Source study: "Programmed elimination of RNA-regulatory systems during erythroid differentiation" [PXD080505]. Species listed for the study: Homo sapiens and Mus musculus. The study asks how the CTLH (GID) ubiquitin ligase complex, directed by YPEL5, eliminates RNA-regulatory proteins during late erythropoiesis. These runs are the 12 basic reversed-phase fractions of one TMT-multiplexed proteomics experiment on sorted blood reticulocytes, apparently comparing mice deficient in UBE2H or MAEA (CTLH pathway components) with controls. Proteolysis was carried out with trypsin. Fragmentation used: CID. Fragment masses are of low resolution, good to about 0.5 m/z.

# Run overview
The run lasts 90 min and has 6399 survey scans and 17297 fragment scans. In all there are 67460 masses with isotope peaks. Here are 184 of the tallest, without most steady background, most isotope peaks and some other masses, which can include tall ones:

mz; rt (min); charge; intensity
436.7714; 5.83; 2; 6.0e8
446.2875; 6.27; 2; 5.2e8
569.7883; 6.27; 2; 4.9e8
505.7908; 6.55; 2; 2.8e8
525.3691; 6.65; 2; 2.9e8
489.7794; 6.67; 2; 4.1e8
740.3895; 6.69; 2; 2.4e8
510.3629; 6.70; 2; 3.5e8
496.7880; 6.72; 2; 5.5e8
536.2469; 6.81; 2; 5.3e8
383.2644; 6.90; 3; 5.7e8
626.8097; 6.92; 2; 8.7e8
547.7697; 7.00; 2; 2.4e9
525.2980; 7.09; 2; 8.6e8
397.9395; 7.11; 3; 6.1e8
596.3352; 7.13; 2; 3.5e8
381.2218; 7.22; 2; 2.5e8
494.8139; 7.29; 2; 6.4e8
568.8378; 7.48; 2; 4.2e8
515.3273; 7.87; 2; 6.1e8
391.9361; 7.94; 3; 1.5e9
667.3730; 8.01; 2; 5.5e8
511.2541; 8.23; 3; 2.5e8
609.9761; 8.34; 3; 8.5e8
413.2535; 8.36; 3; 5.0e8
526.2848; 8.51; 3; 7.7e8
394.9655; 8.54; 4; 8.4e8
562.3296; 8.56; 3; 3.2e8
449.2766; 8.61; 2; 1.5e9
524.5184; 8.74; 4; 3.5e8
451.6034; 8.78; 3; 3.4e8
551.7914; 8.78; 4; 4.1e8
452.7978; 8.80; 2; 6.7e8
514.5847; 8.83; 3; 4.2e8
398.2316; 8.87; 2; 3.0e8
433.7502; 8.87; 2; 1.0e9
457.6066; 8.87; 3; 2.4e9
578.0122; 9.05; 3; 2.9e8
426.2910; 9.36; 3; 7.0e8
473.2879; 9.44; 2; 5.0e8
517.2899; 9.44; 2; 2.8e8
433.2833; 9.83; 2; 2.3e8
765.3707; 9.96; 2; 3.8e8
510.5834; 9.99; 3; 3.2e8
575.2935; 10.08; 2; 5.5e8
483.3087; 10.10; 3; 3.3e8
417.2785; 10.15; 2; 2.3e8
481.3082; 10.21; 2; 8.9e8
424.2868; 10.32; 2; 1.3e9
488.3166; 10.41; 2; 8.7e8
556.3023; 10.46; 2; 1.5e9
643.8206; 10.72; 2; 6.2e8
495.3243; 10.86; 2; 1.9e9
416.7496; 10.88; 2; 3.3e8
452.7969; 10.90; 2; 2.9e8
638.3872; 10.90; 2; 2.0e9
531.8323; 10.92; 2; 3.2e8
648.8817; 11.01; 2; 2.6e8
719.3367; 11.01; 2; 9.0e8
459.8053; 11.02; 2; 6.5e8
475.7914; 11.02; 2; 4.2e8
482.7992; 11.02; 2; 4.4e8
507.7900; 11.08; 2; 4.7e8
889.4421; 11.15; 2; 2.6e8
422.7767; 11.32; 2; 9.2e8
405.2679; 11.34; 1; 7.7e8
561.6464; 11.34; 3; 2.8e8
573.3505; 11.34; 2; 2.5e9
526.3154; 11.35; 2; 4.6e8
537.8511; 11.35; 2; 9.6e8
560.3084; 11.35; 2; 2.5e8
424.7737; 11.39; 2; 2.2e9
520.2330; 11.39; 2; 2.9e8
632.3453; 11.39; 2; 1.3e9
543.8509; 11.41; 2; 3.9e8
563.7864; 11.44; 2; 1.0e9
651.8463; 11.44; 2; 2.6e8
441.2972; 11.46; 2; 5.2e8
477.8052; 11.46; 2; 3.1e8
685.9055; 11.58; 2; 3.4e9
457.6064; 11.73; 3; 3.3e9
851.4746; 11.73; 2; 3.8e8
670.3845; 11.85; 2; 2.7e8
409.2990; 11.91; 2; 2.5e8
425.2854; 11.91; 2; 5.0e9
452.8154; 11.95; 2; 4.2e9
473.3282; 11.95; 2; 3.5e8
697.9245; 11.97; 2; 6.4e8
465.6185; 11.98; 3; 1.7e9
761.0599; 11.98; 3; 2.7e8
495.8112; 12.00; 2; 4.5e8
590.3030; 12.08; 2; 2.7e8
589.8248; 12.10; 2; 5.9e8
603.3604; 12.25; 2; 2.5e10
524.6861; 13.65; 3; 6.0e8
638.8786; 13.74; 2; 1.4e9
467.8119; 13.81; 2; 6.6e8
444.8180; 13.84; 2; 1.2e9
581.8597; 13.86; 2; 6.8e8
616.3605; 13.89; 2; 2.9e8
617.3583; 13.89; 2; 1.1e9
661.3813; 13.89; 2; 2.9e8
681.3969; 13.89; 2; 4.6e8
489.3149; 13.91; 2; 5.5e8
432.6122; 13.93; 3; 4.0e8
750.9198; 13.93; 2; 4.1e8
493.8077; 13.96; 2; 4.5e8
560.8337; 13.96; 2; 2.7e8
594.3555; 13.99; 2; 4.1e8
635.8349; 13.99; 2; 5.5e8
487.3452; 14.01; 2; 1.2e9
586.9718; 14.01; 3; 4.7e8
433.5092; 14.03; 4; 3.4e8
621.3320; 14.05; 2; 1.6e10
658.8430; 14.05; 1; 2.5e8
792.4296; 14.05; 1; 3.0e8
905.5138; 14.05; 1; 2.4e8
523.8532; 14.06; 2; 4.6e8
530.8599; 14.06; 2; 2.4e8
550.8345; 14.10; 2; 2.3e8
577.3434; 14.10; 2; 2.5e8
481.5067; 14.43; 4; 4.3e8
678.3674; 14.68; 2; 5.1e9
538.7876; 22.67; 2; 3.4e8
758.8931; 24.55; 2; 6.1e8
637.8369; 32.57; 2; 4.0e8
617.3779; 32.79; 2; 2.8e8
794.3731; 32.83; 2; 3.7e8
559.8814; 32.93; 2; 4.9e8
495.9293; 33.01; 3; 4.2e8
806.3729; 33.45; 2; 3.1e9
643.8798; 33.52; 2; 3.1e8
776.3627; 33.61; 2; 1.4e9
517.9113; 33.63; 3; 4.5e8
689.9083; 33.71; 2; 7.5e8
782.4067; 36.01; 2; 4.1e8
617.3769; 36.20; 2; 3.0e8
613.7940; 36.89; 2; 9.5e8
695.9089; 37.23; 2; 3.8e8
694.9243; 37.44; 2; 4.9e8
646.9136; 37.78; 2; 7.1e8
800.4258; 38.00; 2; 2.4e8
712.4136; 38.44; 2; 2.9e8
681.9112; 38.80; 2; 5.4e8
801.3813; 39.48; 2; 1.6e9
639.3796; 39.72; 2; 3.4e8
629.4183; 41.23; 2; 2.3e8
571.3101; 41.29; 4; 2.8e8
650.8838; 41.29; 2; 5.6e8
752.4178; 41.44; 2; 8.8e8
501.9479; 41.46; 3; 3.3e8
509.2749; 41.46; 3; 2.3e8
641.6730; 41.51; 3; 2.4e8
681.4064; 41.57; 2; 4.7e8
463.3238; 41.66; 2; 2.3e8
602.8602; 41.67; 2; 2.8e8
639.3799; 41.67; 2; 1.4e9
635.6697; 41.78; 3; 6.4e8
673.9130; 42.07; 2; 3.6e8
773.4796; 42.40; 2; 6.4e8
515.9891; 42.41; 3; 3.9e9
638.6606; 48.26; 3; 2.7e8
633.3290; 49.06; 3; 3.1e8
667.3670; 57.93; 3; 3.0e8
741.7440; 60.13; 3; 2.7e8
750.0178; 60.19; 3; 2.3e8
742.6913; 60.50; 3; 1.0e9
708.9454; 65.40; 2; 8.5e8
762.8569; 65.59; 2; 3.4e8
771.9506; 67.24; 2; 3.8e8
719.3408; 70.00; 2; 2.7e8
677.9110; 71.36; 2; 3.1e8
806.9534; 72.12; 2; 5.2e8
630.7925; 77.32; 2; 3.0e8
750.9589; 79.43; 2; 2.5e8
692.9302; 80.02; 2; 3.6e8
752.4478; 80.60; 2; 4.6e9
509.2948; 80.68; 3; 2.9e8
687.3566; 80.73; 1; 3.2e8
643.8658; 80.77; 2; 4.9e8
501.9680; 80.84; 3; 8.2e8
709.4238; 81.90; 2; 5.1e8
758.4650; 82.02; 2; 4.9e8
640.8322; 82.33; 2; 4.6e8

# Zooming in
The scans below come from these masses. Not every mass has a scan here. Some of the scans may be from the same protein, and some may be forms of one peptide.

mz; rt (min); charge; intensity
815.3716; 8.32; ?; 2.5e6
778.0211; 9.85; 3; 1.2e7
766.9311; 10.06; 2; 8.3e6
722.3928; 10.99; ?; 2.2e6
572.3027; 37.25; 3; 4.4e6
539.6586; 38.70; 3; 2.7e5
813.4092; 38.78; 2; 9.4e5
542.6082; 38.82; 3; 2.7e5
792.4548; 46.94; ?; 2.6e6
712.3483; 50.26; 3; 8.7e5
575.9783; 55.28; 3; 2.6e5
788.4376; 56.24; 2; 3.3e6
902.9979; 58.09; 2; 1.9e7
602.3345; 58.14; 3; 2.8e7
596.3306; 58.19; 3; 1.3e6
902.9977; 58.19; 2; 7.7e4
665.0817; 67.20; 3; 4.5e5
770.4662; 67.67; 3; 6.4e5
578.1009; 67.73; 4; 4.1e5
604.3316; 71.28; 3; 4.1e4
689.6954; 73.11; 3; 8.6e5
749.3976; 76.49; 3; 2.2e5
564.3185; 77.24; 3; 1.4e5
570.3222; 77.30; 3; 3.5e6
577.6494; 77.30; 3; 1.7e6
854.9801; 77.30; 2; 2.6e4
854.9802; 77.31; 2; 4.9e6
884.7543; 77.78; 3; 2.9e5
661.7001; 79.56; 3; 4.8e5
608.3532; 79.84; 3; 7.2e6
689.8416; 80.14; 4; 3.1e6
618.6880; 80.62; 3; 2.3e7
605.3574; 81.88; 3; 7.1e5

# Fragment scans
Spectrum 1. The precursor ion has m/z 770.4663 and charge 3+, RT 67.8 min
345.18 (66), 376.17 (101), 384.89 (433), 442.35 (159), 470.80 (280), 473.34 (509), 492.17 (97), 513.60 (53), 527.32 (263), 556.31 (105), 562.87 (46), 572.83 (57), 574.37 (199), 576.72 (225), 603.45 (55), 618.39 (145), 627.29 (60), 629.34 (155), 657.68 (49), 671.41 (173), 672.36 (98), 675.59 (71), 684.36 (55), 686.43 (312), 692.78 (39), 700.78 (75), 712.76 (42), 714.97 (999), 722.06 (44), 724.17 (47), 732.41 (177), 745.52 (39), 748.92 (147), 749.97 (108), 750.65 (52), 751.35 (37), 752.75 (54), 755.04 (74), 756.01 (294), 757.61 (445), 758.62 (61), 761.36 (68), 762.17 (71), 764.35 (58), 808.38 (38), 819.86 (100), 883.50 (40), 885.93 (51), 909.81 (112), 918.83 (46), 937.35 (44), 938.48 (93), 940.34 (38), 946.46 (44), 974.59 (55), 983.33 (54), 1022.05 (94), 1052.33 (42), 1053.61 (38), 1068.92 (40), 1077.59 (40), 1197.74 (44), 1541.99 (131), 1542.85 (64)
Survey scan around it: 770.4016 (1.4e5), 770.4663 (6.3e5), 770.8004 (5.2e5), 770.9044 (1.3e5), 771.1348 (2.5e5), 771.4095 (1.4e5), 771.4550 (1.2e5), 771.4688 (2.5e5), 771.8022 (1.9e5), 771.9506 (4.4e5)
Candidate: [+229.1629]-DFPK[+229.1629]PTINGLPPTPK[+229.1629]
Certainty: secure, 99%
Lower-ranked matches: none close
Source protein: Mitogen-activated protein kinase kinase kinase kinase 5 (Map4k5, Q8BPM2)
Marked peaks:
b1+ 345.18
y1+ 376.17
y5++ 384.89
y2+ 473.34
b2+ 492.17
y3-H2O+ 556.31
b6++ 572.83
y3+ 574.37
b7++ 629.34
y4+ 671.41
y4+ iso1 672.36
b8++ 686.43
b9++ 714.97
y5-NH3+ 751.35
b11++ 819.86
y13++ 909.81
y7+ 938.48
b4+ 946.46
y14++ 983.33
b10+ 1541.99
b10+ iso1 1542.85

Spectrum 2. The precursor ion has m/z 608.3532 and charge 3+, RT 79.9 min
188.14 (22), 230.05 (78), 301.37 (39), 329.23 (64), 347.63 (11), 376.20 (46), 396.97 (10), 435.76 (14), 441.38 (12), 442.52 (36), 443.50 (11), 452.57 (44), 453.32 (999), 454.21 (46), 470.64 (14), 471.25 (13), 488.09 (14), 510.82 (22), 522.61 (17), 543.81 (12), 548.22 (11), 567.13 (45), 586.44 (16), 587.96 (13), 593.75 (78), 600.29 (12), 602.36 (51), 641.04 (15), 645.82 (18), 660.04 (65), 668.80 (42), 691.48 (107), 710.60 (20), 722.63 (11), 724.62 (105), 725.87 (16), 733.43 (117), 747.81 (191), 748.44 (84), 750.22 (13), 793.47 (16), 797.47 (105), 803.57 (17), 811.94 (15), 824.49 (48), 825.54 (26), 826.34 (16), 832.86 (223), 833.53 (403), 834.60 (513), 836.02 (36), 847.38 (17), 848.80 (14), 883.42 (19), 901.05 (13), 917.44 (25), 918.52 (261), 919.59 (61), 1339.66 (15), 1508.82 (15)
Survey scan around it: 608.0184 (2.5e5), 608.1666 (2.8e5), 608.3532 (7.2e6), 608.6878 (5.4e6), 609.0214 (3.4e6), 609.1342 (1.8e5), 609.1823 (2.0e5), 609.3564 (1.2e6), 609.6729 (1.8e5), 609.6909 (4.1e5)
Candidate: no reliable match

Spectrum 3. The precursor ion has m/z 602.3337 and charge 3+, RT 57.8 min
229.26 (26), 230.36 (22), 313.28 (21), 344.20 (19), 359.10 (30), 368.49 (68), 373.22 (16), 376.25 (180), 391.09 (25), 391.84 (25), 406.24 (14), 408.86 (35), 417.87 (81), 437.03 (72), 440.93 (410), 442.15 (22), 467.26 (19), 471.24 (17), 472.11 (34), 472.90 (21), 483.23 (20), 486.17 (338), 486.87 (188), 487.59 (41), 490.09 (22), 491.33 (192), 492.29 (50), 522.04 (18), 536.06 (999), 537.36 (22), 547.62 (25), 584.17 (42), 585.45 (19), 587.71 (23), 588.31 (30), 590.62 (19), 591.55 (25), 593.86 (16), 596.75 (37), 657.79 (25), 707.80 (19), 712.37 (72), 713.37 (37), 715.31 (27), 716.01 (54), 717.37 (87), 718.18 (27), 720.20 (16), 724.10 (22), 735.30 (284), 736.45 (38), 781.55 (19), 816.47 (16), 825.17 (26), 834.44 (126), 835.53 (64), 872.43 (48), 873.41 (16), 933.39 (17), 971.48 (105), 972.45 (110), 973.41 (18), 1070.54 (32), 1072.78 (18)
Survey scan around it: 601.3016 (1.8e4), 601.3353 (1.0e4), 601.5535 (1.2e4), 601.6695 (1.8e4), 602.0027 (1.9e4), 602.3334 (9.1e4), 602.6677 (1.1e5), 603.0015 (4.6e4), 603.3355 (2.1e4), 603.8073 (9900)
Candidate: [+229.1629]-LQIQC[+57.0215]VVEDDK[+229.1629]
Certainty: secure, 99%
Lower-ranked matches: none close
Source protein: Elongation factor 1-delta (Eef1d, P57776) (or a close relative)
Marked peaks:
y1+ 376.25
y5++ 417.87
b2+ 471.24
b6++ 486.17
y2+ 491.33
y2+ iso1 492.29
b7++ 536.06
y3-H2O+ 588.31
b9++ 657.79
b4+ 712.37
b4+ iso1 713.37
b10++ 715.31
y4-H2O+ 717.37
y4-H2O+ iso1 718.18
y4+ 735.30
y4+ iso1 736.45
y5+ 834.44
y5+ iso1 835.53
b5+ 872.43
b5+ iso1 873.41
b6+ 971.48
b7+ 1070.54

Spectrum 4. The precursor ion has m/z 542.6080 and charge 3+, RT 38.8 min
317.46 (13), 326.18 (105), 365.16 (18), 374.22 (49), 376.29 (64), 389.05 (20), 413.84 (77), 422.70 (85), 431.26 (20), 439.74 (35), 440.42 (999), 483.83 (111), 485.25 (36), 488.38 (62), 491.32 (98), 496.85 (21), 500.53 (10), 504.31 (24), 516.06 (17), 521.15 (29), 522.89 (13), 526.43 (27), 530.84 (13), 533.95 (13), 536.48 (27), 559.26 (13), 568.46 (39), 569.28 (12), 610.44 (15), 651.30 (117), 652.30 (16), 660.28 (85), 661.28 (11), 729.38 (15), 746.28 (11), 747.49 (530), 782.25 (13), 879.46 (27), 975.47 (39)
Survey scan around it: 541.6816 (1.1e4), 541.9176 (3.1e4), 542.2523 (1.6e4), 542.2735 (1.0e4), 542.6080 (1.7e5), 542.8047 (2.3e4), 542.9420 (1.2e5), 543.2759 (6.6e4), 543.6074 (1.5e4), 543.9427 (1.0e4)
Candidate: [+229.1629]-GMEISPMC[+57.0215]DK[+229.1629]
Certainty: secure, 99%
Lower-ranked matches: none close
Source protein: 3',5'-cyclic-AMP phosphodiesterase 4D (Pde4d, Q01063) (or a close relative)
Marked peaks:
y3++ 326.18
b5++ 374.22
y1+ 376.29
b6-H2O++ 413.84
b6++ 422.70
y5-H2O++ 431.26
y5++ 440.42
y6++ 483.83
b7++ 488.38
y2+ 491.32
b8++ 568.46
y3+ 651.30
y3+ iso1 652.30
b4+ 660.28
b4+ iso1 661.28
b5+ 747.49
y5+ 879.46
b7+ 975.47

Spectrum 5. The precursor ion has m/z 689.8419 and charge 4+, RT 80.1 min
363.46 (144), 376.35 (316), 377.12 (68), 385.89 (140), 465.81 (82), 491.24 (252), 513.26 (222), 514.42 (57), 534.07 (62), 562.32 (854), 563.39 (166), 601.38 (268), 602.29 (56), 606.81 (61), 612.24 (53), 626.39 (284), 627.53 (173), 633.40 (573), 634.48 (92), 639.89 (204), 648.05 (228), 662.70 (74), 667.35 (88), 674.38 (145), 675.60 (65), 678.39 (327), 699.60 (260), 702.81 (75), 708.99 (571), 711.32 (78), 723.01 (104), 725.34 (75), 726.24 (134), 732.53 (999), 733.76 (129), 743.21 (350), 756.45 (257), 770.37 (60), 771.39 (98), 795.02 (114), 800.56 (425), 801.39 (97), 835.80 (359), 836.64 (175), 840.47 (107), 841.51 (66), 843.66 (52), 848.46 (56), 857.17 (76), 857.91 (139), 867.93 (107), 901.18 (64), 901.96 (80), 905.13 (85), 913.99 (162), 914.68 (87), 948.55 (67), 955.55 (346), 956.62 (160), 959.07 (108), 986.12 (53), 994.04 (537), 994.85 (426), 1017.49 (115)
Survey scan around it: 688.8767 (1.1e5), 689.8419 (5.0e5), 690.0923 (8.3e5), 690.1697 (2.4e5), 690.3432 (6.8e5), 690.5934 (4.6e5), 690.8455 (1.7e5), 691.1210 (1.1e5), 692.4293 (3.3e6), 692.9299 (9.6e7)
Candidate: unassigned

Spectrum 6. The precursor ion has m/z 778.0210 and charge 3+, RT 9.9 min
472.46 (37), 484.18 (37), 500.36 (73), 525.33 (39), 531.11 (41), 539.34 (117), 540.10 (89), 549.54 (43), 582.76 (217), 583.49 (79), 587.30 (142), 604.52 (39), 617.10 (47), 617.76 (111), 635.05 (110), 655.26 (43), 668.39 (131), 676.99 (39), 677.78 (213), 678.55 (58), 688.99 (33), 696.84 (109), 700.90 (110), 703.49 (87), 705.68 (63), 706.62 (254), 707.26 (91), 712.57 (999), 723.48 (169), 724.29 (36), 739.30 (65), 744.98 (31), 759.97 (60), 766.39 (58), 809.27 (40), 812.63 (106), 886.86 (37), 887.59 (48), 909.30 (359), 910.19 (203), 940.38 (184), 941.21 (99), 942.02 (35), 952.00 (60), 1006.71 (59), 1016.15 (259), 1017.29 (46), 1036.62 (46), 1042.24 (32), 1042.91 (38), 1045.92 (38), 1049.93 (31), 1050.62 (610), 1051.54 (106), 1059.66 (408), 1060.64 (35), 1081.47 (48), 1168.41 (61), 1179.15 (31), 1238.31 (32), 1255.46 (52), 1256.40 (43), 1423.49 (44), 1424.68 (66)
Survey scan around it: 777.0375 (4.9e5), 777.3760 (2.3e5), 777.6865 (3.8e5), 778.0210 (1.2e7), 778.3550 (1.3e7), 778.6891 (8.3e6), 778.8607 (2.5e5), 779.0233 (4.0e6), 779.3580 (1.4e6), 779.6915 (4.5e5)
Candidate: unidentified

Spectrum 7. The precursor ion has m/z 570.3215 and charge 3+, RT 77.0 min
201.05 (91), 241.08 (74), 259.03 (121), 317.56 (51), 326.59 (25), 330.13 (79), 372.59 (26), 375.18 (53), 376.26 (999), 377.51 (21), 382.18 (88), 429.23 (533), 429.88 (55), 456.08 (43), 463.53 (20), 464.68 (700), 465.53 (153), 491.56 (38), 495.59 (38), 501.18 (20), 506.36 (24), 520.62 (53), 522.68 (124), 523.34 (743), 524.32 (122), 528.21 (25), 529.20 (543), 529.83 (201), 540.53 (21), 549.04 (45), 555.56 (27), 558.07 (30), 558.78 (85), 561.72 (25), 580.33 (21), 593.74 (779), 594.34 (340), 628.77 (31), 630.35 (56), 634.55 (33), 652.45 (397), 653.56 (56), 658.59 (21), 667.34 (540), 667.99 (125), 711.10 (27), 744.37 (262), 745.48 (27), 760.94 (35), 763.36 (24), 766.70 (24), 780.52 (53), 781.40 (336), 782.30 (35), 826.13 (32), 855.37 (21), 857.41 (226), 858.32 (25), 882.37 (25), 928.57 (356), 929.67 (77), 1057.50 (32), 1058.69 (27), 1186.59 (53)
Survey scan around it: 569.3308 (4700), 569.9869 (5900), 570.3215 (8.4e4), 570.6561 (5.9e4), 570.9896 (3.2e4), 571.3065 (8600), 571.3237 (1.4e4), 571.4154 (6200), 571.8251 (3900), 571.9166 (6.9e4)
Candidate: [+229.1629]-TDIANLAEEFK[+229.1629]
Certainty: secure, 99%
Lower-ranked matches: none close
Source protein: Aconitate hydratase, mitochondrial (Aco2, Q99KI0)
Marked peaks:
y1+ 376.26
b6++ 429.23
b7++ 464.68
y2-NH3+ 506.36
y2+ 523.34
y2+ iso1 524.32
b8++ 529.20
y7++ 540.53
b9++ 593.74
b4+ 630.35
y3+ 652.45
y3+ iso1 653.56
b10++ 667.34
b5+ 744.37
b5+ iso1 745.48
y4-H2O+ 763.36
y4+ 781.40
y4+ iso1 782.30
b6+ 857.41
b6+ iso1 858.32
b7+ 928.57
b7+ iso1 929.67
b8+ 1057.50
b8+ iso1 1058.69
b9+ 1186.59

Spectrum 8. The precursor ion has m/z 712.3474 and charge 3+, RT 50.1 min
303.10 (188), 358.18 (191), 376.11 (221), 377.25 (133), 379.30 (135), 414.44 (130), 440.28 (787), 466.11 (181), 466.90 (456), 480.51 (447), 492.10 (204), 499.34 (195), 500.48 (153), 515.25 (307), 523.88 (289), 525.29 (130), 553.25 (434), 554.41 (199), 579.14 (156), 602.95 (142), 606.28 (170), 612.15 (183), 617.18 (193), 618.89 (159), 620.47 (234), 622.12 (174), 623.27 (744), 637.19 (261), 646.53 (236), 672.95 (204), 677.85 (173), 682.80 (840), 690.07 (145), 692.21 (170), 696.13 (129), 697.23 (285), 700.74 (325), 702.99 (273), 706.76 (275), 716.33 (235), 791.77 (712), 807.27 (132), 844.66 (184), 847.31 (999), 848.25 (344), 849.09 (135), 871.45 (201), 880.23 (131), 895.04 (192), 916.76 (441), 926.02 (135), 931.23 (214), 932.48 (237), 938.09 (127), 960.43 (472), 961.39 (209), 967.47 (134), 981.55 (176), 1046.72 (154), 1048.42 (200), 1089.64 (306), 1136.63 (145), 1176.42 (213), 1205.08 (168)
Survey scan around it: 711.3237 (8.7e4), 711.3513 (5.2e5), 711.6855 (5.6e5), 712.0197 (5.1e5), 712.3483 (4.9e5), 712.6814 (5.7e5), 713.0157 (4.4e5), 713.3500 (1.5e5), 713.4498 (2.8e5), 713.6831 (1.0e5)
Candidate: [+229.1629]-EELDMLEDSQYIHQR
Certainty: secure, 99%
Lower-ranked matches: none close
Source protein: DNA excision repair protein ERCC-6-like (Ercc6l, Q8BHK9)
Marked peaks:
y2+ 303.10
y3+ 440.28
y7++ 466.11
y8++ 523.88
y4+ 553.25
y4+ iso1 554.41
b8++ 602.95
b9-H2O++ 637.19
b9++ 646.53
y5+ or b4+ 716.33
b11++ 791.77
b5+ 847.31
b5+ iso1 848.25
b13++ 916.76
a6+ 932.48
b6+ 960.43
b6+ iso1 961.39

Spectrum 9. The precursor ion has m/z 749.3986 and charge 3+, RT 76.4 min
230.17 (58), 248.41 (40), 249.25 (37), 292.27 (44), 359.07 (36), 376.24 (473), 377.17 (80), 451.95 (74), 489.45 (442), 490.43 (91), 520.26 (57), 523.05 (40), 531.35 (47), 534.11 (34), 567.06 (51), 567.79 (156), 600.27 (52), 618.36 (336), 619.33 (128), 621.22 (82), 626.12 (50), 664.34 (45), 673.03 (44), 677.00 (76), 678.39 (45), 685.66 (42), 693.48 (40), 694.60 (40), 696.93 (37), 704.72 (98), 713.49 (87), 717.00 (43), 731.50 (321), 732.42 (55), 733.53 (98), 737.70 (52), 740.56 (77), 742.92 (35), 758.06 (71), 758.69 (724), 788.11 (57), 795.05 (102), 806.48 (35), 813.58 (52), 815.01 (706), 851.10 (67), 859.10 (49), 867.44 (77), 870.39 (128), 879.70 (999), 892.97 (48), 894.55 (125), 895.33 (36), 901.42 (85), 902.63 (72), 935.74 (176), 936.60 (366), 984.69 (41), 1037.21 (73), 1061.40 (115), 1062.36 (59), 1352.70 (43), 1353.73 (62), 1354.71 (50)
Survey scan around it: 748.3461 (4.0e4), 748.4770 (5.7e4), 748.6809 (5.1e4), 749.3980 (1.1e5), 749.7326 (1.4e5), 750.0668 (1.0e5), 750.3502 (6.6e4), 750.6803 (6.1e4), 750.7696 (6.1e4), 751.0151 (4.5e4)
Candidate: [+229.1629]-LEDNSLC[+57.0215]YQYLEIK[+229.1629]
Certainty: secure, 99%
Lower-ranked matches: none close
Source protein: Glomulin (Glmn, Q8BZM1)
Marked peaks:
y1+ 376.24
y1+ iso1 377.17
y2+ 489.45
y2+ iso1 490.43
b7++ 531.35
y3-H2O+ 600.27
y3+ 618.36
y3+ iso1 619.33
y8-H2O++ 664.34
b9++ 677.00
y4-H2O+ 713.49
y4+ 731.50
y4+ iso1 732.42
b10++ 758.69
b11++ 815.01
b12-H2O++ 870.39
b12++ 879.70
y5+ 894.55
b6+ 901.42
b13++ 935.74
b7+ 1061.40
b7+ iso1 1062.36
b9+ 1352.70

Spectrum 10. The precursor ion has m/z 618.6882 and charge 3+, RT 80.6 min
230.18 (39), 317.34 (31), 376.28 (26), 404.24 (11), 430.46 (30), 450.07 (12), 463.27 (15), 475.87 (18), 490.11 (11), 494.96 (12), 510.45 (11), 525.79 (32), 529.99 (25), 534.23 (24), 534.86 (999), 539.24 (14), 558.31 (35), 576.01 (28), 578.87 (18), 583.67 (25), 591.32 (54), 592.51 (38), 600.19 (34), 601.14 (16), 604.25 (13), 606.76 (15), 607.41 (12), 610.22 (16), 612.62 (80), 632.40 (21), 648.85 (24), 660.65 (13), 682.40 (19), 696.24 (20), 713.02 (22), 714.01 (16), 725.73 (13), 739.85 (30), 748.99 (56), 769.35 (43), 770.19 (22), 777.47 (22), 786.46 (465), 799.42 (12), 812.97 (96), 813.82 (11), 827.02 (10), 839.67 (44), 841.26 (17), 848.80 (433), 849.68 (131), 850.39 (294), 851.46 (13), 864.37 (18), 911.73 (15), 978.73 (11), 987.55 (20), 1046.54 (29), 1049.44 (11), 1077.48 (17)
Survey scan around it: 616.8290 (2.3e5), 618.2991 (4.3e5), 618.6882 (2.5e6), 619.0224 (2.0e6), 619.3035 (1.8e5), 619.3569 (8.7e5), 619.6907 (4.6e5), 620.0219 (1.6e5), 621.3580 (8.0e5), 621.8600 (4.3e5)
Candidate: [+229.1629]-SIQLDGLVWGASK[+229.1629] and a sodium ion in place of a proton (+21.982 Da), position not fixed by the fragments
Certainty: probable, 90%
Lower-ranked matches: none close
Source protein: Elongation factor 1-delta (Eef1d, P57776)
Marked peaks:
b1+ 317.34
y1+ 376.28
y3+ 534.23
b3+ 558.31
y4+ 591.32
parent-H2O+++ 612.62
b9++ 632.40
y10++ 648.85
y11++ 713.02
b12++ 739.85
y12++ 769.35
y5+ 777.47
y8+ 1046.54

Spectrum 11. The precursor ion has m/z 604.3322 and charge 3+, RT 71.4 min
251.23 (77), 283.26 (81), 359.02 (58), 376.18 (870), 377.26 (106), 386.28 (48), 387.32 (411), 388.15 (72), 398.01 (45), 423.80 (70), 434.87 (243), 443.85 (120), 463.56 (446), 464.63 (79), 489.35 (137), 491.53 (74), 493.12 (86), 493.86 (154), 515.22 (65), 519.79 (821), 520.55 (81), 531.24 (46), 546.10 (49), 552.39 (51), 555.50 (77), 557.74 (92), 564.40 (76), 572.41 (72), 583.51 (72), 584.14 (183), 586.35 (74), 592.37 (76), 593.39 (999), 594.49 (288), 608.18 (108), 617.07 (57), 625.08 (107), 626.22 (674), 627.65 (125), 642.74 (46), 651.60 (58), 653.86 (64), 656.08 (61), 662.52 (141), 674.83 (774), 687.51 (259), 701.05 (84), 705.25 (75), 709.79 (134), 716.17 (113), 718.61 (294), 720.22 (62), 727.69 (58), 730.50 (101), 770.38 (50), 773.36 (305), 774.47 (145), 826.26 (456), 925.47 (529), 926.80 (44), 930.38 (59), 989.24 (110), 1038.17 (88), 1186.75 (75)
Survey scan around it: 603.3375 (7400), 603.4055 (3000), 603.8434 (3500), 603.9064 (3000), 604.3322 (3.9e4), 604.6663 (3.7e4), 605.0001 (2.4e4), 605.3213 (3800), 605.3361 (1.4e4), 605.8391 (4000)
Candidate: [+229.1629]-WSPPEVLM[+15.9949]YSK[+229.1629]
Certainty: secure, 99%
Lower-ranked matches: none close
Source protein: Tyrosine-protein kinase BTK (Btk, P35991)
Marked peaks:
y1+ 376.18
y1+ iso1 377.26
y4++ 387.32
y5-H2O++ 434.87
y5++ 443.85
b6++ 463.56
y6++ 493.12
b7++ 519.79
y7++ 557.74
a3+ 572.41
b8++ 593.39
y3-H2O+ 608.18
y3+ 626.22
b9++ 674.83
b10++ 718.61
y4+ 773.36
y4+ iso1 774.47
b5+ 826.26
b6+ 925.47

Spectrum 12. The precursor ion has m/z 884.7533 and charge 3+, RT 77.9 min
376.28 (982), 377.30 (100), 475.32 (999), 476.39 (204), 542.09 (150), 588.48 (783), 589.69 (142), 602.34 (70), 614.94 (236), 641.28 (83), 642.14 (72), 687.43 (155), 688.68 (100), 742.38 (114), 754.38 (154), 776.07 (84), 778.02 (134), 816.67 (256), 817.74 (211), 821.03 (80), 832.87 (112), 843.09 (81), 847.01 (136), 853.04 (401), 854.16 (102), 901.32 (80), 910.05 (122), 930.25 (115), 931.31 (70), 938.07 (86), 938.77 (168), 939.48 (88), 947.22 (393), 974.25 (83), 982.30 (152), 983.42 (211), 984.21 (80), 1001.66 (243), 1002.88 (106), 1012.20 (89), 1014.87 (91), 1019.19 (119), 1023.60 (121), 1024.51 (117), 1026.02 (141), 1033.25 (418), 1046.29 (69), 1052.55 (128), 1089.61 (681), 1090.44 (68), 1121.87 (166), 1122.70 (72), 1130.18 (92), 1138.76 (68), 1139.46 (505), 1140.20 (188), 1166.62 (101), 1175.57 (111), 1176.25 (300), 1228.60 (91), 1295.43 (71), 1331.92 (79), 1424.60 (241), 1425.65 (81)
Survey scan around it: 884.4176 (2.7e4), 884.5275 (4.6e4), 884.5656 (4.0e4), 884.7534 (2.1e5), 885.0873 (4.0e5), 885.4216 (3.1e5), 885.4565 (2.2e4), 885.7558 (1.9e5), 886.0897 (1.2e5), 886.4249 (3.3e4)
Candidate: [+42.0106]-MEPSDSASTAM[+15.9949]EEPDSLEVLVK[+229.1629]
Certainty: secure, 99%
Lower-ranked matches: none close
Source protein: Large proline-rich protein BAG6 (Bag6, Q9Z1R2)
Marked peaks:
y1+ 376.28
y1+ iso1 377.30
y2+ 475.32
y2+ iso1 476.39
y3+ 588.48
b5+ 602.34
y9++ 614.94
y4+ 687.43
b7-H2O+ 742.38
y5+ 816.67
y13++ 853.04
b17-H2O++ 910.05
y15++ 947.22
b18++ 983.42
y17++ 1026.02
b19++ 1033.25
b20++ 1089.61
b21-H2O++ 1130.18
b21++ 1139.46
b11+ or y20-H2O++ 1166.62
y20++ 1175.57
y9+ 1228.60
b12+ 1295.43
b13+ 1424.60
b13+ iso1 1425.65

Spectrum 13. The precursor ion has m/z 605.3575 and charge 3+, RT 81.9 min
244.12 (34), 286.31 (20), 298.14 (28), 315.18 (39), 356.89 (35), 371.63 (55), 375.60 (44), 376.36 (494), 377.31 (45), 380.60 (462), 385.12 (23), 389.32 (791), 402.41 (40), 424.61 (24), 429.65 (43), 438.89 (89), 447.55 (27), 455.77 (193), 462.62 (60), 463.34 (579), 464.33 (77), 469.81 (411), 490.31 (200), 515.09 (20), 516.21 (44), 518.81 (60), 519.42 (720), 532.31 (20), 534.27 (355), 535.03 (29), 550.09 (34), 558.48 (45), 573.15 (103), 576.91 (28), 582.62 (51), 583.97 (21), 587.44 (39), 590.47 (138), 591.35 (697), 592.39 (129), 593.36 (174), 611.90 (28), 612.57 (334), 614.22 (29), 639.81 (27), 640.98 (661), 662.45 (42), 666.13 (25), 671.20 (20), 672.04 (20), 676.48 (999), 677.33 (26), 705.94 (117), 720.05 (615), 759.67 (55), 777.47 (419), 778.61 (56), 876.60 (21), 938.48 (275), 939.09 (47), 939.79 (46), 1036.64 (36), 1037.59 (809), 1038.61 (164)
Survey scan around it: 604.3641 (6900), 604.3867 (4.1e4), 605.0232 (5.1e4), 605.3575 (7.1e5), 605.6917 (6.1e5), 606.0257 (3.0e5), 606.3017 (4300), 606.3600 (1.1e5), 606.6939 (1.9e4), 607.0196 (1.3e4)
Relative to scan 10, this peptide measures about 39.99 Da lighter. Shared peaks include that scan's b3+, y1+, y3+, y4+ and y5+. Moved by the same mass, divided by the ion's charge: that scan's b9++ to 612.57, b12++ to 720.05.
Candidate: [+229.1629]-SIQLD[-18.0106]GLVWGASK[+229.1629]
Certainty: favoured, 80%
Lower-ranked matches: [+229.1629]-S[-18.0106]IQLDGLVWGASK[+229.1629] (outside chance, 5%)
Source protein: Elongation factor 1-delta (Eef1d, P57776)
Marked peaks for the first candidate:
y1+ 376.36
y1+ iso1 377.31
y5++ 389.32
y6++ 438.89
y2+ 463.34
y2+ iso1 464.33
b7++ 469.81
b8++ 519.42
y3+ 534.27
b3+ 558.48
y4+ 591.35
y4+ iso1 592.39
b9++ 612.57
b10++ 640.98
b11++ 676.48
b12++ 720.05
y5+ 777.47
y5+ iso1 778.61
y6+ 876.60
b7+ 938.48
b8+ 1037.59
b8+ iso1 1038.61

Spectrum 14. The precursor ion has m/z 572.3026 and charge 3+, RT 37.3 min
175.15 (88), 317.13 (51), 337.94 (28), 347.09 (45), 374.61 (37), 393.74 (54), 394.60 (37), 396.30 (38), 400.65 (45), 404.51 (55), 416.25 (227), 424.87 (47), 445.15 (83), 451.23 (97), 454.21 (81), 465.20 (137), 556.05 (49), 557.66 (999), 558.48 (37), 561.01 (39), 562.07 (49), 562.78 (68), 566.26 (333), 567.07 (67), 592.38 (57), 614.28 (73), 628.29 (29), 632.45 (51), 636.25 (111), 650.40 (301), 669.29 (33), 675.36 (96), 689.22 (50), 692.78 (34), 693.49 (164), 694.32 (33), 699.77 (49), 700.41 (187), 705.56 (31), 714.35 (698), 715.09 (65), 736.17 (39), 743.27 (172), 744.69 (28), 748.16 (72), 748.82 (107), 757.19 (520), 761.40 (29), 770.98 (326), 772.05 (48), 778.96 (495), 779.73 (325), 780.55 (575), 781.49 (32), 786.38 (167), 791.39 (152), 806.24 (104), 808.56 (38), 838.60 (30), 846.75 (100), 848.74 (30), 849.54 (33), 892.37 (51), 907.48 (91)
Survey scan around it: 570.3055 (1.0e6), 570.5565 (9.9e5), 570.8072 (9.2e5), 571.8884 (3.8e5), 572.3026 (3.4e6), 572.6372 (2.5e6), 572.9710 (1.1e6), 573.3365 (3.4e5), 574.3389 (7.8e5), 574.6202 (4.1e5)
Candidate: [+229.1629]-SQFTITPGSEQIR with a sodium ion in place of a proton (+21.982 Da) (unlocalised)
Certainty: probable, 90%
Lower-ranked matches: none close
Source protein: Aconitate hydratase, mitochondrial (Aco2, Q99KI0)
Marked peaks:
y1+ 175.15
b1+ 317.13
y3+ 416.25
b2+ 445.15
b6++ 454.21
b3+ 592.38
y5-H2O+ or y11++ 636.25
b10++ 650.40
b4-H2O+ 675.36
b4+ 693.49
b4+ iso1 694.32
b11++ 714.35
b12++ 770.98
y7-NH3+ 791.39
b5+ 806.24
y7+ 808.56
b6+ 907.48

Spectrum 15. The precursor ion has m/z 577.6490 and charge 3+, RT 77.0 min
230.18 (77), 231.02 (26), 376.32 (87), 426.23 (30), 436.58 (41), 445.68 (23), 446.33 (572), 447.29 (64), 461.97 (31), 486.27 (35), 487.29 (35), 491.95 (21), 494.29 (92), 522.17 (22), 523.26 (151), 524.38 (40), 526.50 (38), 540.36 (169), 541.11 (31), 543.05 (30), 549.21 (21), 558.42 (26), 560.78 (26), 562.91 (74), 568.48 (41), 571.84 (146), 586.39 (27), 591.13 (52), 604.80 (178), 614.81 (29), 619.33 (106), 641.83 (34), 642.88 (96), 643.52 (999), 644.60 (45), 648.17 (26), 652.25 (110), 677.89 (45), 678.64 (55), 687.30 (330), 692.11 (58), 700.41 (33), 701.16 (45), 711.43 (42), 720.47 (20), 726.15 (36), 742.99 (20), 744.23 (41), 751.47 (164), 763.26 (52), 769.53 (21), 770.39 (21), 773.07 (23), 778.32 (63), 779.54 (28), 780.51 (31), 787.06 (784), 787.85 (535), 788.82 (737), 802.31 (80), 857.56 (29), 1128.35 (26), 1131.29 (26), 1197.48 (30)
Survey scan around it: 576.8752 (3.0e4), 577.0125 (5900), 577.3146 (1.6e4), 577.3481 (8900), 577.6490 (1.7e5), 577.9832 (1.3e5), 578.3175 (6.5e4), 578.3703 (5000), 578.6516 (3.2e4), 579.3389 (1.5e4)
Compared with scan 7, this peptide measures about 21.98 Da heavier. Shared peaks include scan 7's b6+, y1+, y2+ and y3+. Moved by the same mass, divided by the ion's charge: scan 7's b8++ to 540.36, b9++ to 604.80.
Candidate: [+229.1629]-TDIANLAEEFK[+229.1629], carrying a sodium ion in place of a proton (+21.982 Da) at an undetermined site
Certainty: probable, 90%
Lower-ranked matches: none close
Source protein: Aconitate hydratase, mitochondrial (Aco2, Q99KI0)
Marked peaks:
y1+ 376.32
b2+ 446.33
b2+ iso1 447.29
y6++ 494.29
y2+ 523.26
y2+ iso1 524.38
b8++ 540.36
parent-H2O+++ 571.84
b9++ 604.80
y9++ 643.52
y3+ 652.25
b6+ 857.56

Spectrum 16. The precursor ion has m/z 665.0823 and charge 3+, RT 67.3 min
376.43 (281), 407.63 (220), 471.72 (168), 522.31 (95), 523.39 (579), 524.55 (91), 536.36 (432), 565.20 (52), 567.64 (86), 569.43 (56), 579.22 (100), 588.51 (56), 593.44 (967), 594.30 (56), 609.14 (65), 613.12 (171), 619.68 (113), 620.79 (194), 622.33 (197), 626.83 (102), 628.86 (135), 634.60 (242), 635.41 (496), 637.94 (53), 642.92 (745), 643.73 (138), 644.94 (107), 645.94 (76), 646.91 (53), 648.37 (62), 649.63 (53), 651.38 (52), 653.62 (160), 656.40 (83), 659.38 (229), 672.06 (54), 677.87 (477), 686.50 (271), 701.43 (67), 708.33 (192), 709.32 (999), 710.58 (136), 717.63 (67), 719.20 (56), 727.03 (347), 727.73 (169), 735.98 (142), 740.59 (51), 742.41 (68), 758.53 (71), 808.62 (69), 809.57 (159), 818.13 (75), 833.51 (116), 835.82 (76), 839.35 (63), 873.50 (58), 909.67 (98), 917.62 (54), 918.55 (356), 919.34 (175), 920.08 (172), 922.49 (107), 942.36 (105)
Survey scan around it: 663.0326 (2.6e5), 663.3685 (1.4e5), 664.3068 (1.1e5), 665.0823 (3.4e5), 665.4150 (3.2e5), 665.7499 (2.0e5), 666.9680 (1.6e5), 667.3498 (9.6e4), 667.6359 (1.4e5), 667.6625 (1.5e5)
Candidate: [+229.1629]-K[+229.1629]LLEENVSVFK[+229.1629]
Certainty: secure, 99%
Lower-ranked matches: none close
Source protein: Structural maintenance of chromosomes protein 4 (Smc4, Q8CG47)
Marked peaks:
y1+ 376.43
b3++ 407.63
b4++ 471.72
y2+ 523.39
y2+ iso1 524.55
b5++ 536.36
b6++ 593.44
y3+ 622.33
b7++ 642.92
parent-H2O+++ 659.38
b8++ 686.50
y4+ 709.32
b9-H2O++ 727.03
b9++ 735.98
y5+ 808.62
b10++ 809.57
y6+ 922.49

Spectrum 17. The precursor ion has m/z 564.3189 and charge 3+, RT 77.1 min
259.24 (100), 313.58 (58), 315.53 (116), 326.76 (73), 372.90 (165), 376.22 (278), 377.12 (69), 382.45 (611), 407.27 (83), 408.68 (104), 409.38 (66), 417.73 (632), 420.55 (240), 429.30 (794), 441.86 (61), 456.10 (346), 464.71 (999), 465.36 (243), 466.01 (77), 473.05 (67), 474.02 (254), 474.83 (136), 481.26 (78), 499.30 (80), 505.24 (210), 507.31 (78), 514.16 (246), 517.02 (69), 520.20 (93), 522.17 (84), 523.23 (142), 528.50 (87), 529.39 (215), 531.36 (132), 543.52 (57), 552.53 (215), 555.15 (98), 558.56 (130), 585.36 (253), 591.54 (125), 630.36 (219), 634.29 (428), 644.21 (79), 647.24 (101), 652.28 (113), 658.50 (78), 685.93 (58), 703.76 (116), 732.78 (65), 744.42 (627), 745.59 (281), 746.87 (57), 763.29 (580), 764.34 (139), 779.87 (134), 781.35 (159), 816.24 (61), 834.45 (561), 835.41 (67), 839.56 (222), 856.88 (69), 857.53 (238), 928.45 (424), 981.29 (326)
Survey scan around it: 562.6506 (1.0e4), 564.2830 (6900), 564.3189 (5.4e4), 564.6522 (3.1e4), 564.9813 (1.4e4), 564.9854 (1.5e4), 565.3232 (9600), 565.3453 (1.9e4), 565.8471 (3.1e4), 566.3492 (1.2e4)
Candidate: none found

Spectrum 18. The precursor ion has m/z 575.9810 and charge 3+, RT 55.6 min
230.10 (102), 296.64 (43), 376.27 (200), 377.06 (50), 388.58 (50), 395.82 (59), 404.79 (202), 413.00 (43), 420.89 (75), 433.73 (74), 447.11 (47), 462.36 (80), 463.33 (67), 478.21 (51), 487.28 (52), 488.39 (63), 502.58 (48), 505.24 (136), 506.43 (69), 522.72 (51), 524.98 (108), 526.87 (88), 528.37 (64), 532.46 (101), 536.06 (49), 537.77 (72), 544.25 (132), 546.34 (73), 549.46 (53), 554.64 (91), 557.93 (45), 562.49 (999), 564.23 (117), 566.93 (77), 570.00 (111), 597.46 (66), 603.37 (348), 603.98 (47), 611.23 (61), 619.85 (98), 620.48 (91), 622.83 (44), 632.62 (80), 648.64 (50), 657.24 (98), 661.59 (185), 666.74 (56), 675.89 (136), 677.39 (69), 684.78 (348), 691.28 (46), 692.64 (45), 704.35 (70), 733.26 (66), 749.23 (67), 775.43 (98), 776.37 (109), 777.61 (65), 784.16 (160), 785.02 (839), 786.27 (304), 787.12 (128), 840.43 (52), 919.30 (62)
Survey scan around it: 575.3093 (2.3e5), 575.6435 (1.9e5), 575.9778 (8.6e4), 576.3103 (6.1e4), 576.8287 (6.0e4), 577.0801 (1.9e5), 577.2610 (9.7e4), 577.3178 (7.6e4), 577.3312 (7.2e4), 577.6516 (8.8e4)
Candidate: [+229.1629]-EEDIAVLAEEK[+229.1629] plus a sodium ion in place of a proton (+21.982 Da), site not determined
Certainty: probable, 90%
Lower-ranked matches: none close
Source protein: WD repeat-containing protein 48 (Wdr48, Q8BH57)
Marked peaks:
y1+ 376.27
y5++ 420.89
y2-H2O+ 487.28
y2+ 505.24
b8-H2O++ 526.87
y8++ 562.49
parent-H2O+++ 570.00
b3+ 603.37
y9++ 619.85
y10++ 684.78
y5+ 840.43

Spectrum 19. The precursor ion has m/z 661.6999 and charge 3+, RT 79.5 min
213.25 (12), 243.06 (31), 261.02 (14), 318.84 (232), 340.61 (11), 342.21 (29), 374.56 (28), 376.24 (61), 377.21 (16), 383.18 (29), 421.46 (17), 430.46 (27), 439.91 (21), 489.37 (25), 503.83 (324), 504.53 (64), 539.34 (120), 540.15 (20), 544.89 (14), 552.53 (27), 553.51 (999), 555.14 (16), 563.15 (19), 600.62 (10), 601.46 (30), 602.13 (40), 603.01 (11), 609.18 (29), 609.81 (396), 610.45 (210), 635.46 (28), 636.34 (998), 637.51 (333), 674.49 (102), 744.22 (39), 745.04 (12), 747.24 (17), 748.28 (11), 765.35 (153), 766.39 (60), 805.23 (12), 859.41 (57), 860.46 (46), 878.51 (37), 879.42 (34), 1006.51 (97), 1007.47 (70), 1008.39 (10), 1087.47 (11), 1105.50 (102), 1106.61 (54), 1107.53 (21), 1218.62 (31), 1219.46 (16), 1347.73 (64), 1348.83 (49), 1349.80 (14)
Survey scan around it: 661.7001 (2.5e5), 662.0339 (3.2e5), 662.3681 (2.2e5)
Candidate: [+229.1629]-ESANLDFVLEPYK[+229.1629]
Certainty: secure, 99%
Lower-ranked matches: none close
Source protein: Centrosomal protein of 135 kDa (Cep135, Q6P5D4)
Marked peaks:
y3++ 318.84
y1+ 376.24
y1+ iso1 377.21
y4++ 383.18
b6++ 430.46
y5++ 439.91
b7++ 503.83
y2+ 539.34
y2+ iso1 540.15
b8++ 553.51
b9++ 609.81
y3+ 636.34
y3+ iso1 637.51
b10++ 674.49
y4+ 765.35
y4+ iso1 766.39
b6+ 859.41
y5+ 878.51
b7+ 1006.51
b7+ iso1 1007.47
b8+ 1105.50
b9+ 1218.62
b9+ iso1 1219.46
b10+ 1347.73
b10+ iso1 1348.83

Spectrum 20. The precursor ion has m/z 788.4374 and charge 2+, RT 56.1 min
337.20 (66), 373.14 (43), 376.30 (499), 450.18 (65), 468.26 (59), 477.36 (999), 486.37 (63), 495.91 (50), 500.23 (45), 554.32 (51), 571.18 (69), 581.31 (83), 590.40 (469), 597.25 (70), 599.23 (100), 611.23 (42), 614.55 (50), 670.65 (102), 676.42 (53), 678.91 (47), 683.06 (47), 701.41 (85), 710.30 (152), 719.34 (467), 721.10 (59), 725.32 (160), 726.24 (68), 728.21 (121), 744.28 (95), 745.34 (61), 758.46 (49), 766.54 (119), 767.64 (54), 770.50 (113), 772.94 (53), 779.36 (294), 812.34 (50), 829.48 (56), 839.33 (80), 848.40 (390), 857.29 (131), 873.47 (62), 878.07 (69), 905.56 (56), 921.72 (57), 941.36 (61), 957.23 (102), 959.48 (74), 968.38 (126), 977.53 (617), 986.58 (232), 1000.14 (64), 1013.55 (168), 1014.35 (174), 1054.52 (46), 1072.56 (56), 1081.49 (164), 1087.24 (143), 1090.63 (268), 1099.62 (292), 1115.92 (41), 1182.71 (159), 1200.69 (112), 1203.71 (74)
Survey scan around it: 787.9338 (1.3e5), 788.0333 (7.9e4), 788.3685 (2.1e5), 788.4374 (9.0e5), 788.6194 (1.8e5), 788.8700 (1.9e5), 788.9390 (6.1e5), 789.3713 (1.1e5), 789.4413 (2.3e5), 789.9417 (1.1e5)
Candidate: VGTDLLEEEITK[+229.1629]
Certainty: secure, 99%
Lower-ranked matches: none close
Source protein: Elongation factor 1-delta (Eef1d, P57776)
Marked peaks:
b4+ 373.14
y1+ 376.30
b5-H2O+ 468.26
y2+ 477.36
b5+ 486.37
b6-H2O+ 581.31
y3+ 590.40
b6+ 599.23
y4-H2O+ or y10-H2O++ 701.41
b7-H2O+ or y10++ 710.30
y4+ 719.34
b7+ 728.21
parent-H2O++ 779.36
a8+ 829.48
b8-H2O+ 839.33
y5+ 848.40
b8+ 857.29
y6-H2O+ 959.48
b9-H2O+ 968.38
y6+ 977.53
b9+ 986.58
y7-H2O+ 1072.56
b10-H2O+ 1081.49
y7+ 1090.63
b10+ 1099.62
b11-H2O+ 1182.71
b11+ 1200.69
y8+ 1203.71

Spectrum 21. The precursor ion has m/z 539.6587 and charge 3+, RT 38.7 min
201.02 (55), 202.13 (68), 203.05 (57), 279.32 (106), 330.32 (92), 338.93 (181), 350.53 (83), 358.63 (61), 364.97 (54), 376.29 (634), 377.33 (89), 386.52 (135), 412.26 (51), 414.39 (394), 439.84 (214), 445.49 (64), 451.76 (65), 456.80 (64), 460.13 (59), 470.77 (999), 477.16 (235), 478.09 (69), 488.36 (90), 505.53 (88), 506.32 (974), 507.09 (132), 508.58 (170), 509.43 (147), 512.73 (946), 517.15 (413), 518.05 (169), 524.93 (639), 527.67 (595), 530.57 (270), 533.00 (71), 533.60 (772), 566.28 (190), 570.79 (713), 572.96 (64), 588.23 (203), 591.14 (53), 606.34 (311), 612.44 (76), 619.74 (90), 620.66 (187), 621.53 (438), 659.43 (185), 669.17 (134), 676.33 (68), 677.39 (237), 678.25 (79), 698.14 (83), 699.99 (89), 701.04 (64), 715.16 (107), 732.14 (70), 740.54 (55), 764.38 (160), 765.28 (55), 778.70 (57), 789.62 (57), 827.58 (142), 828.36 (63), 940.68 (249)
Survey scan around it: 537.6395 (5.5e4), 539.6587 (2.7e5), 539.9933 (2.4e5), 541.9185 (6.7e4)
Candidate: [+229.1629]-VLQEQIAETK[+229.1629]
Certainty: secure, 99%
Lower-ranked matches: none close
Source protein: GRIP and coiled-coil domain-containing protein 1 (Gcc1, Q9D4H2)
Marked peaks:
y1+ 376.29
y1+ iso1 377.33
b5++ or a2+ 414.39
b6++ 470.77
y2+ 477.16
y2+ iso1 478.09
b7++ 506.32
parent-H2O+++ 533.60
b8++ 570.79
y8++ or y3-H2O+ 588.23
y3+ 606.34
b9-H2O++ 612.44
b9++ 621.53
y4-H2O+ 659.43
y4+ 677.39
y4+ iso1 678.25
b5+ 827.58
b6+ 940.68

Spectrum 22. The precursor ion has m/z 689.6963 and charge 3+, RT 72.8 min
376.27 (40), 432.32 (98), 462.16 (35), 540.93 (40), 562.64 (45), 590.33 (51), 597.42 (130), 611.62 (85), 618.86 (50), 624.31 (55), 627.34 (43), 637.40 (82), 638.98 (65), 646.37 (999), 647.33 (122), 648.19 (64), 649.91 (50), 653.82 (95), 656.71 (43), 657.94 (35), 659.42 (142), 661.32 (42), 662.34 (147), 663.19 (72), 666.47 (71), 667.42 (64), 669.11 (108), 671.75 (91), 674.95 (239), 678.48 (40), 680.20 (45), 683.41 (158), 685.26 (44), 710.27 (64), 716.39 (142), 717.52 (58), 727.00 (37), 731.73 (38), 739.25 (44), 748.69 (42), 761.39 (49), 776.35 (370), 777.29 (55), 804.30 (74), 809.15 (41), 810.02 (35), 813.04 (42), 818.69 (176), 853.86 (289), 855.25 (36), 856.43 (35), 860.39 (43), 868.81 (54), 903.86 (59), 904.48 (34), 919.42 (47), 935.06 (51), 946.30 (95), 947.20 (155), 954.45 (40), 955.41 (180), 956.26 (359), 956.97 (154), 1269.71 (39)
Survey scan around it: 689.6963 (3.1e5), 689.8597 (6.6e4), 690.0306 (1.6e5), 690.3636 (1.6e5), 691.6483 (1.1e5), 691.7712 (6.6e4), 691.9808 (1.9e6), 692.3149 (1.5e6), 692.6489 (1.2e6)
Candidate: [+229.1629]-TMQGEGPQLLLSEAVSR with a sodium ion in place of a proton (+21.982 Da) (unlocalised)
Certainty: uncertain, 40%
Lower-ranked matches: none close
Source protein: Large proline-rich protein BAG6 (Bag6, Q9Z1R2), if the peptide is right
Marked peaks:
y4+ 432.32
b2+ 462.16
b8++ 540.93
b3+ 590.33
b9++ 597.42
b10++ 653.82
y7+ 761.39
b13++ 818.69
b14++ 853.86
b6+ 855.25
b16++ 947.20
y12+ 1269.71

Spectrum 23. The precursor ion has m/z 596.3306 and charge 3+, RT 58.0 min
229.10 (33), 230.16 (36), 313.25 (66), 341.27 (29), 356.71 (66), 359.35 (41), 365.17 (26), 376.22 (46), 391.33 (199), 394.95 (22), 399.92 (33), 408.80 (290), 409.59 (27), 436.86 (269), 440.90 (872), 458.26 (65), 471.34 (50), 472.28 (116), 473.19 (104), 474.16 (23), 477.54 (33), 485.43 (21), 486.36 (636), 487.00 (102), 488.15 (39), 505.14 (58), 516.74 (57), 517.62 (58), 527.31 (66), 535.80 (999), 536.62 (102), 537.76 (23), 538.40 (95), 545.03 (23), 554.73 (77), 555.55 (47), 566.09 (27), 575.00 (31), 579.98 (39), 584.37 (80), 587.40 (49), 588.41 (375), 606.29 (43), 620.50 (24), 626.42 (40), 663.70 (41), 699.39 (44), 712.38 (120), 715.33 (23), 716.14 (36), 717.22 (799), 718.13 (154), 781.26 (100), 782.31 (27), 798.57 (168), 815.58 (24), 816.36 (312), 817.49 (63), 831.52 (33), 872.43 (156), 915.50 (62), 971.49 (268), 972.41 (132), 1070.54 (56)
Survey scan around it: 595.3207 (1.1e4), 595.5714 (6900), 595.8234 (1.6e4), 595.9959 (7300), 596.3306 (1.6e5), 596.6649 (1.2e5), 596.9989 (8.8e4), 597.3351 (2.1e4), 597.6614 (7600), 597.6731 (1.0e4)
Candidate: [+229.1629]-LQIQC[+57.0215]VVEDD[-18.0106]K[+229.1629]
Certainty: uncertain, 45%
Lower-ranked matches: [+229.1629]-LQIQC[+57.0215]VVED[-18.0106]DK[+229.1629] (outside chance, 30%); [+229.1629]-LQIQC[+57.0215]VVE[-18.0106]DDK[+229.1629] (outside chance, 10%)
Source protein: Elongation factor 1-delta (Eef1d, P57776) (or a close relative)
Marked peaks for the first candidate:
y1+ 376.22
y5++ 408.80
b5++ 436.86
y6++ 458.26
b2+ 471.34
y2+ 473.19
y2+ iso1 474.16
b6++ 486.36
b7++ 535.80
y7++ 538.40
b3+ 584.37
y3+ 588.41
y4-H2O+ 699.39
b4+ 712.38
y4+ 717.22
y4+ iso1 718.13
y5+ 816.36
y5+ iso1 817.49
b5+ 872.43
y6+ 915.50
b6+ 971.49
b6+ iso1 972.41
b7+ 1070.54

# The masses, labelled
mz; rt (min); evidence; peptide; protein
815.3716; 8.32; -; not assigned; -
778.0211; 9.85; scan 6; not assigned; -
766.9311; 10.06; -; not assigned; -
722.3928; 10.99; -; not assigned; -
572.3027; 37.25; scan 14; [+229.1629]-SQFTITPGSEQIR with a sodium ion in place of a proton (+21.982 Da) (unlocalised); Aco2
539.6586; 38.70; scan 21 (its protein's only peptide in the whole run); [+229.1629]-VLQEQIAETK[+229.1629]; Gcc1 (rests on one peptide)
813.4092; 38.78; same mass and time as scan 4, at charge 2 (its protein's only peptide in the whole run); [+229.1629]-GMEISPMC[+57.0215]DK[+229.1629]; Pde4d (or a close relative) (rests on one peptide)
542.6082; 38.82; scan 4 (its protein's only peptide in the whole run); [+229.1629]-GMEISPMC[+57.0215]DK[+229.1629]; Pde4d (or a close relative) (rests on one peptide)
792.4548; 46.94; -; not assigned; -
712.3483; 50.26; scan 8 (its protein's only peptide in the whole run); [+229.1629]-EELDMLEDSQYIHQR; Ercc6l (rests on one peptide)
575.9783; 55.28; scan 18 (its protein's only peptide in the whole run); [+229.1629]-EEDIAVLAEEK[+229.1629], carrying a sodium ion in place of a proton (+21.982 Da) at an undetermined site; Wdr48 (rests on one peptide)
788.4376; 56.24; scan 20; VGTDLLEEEITK[+229.1629]; Eef1d
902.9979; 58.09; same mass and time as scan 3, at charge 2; [+229.1629]-LQIQC[+57.0215]VVEDDK[+229.1629]; Eef1d (or a close relative)
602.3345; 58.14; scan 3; [+229.1629]-LQIQC[+57.0215]VVEDDK[+229.1629]; Eef1d (or a close relative)
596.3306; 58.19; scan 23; [+229.1629]-LQIQC[+57.0215]VVEDD[-18.0106]K[+229.1629] (site uncertain); Eef1d (or a close relative)
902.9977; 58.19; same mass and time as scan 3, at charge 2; [+229.1629]-LQIQC[+57.0215]VVEDDK[+229.1629]; Eef1d (or a close relative)
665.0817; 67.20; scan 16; [+229.1629]-K[+229.1629]LLEENVSVFK[+229.1629]; Smc4
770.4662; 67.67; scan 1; [+229.1629]-DFPK[+229.1629]PTINGLPPTPK[+229.1629]; Map4k5
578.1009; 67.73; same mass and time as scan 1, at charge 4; [+229.1629]-DFPK[+229.1629]PTINGLPPTPK[+229.1629]; Map4k5
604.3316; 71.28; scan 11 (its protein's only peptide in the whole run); [+229.1629]-WSPPEVLM[+15.9949]YSK[+229.1629]; Btk (rests on one peptide)
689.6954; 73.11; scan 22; [+229.1629]-TMQGEGPQLLLSEAVSR with a sodium ion in place of a proton (+21.982 Da); the site is not settled (only a guess); Bag6, if the peptide is right
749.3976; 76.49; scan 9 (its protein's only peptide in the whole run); [+229.1629]-LEDNSLC[+57.0215]YQYLEIK[+229.1629]; Glmn (rests on one peptide)
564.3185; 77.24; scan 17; not assigned; -
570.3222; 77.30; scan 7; [+229.1629]-TDIANLAEEFK[+229.1629]; Aco2
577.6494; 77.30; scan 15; [+229.1629]-TDIANLAEEFK[+229.1629] and a sodium ion in place of a proton (+21.982 Da), position not fixed by the fragments; Aco2
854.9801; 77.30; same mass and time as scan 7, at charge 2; [+229.1629]-TDIANLAEEFK[+229.1629]; Aco2
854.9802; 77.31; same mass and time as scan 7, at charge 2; [+229.1629]-TDIANLAEEFK[+229.1629]; Aco2
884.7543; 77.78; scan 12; [+42.0106]-MEPSDSASTAM[+15.9949]EEPDSLEVLVK[+229.1629]; Bag6
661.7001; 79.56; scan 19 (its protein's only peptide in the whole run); [+229.1629]-ESANLDFVLEPYK[+229.1629]; Cep135 (rests on one peptide)
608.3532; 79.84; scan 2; not assigned; -
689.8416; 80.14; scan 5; not assigned; -
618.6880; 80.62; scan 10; [+229.1629]-SIQLDGLVWGASK[+229.1629] + a sodium ion in place of a proton (+21.982 Da) (site open); Eef1d
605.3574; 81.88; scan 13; [+229.1629]-SIQLD[-18.0106]GLVWGASK[+229.1629] (site uncertain); Eef1d

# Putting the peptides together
- Scans 3, 10, 13, 20 and 23: 3 peptides of Elongation factor 1-delta (Eef1d, P57776). These scans cover residues 220-232 and 243-265 of its 281 residues. 1 of the peptides could also come from a close relative.
- Scans 7, 14 and 15: 2 peptides of Aconitate hydratase, mitochondrial (Aco2, Q99KI0). These scans cover residues 313-323 and 412-424 of its 780 residues.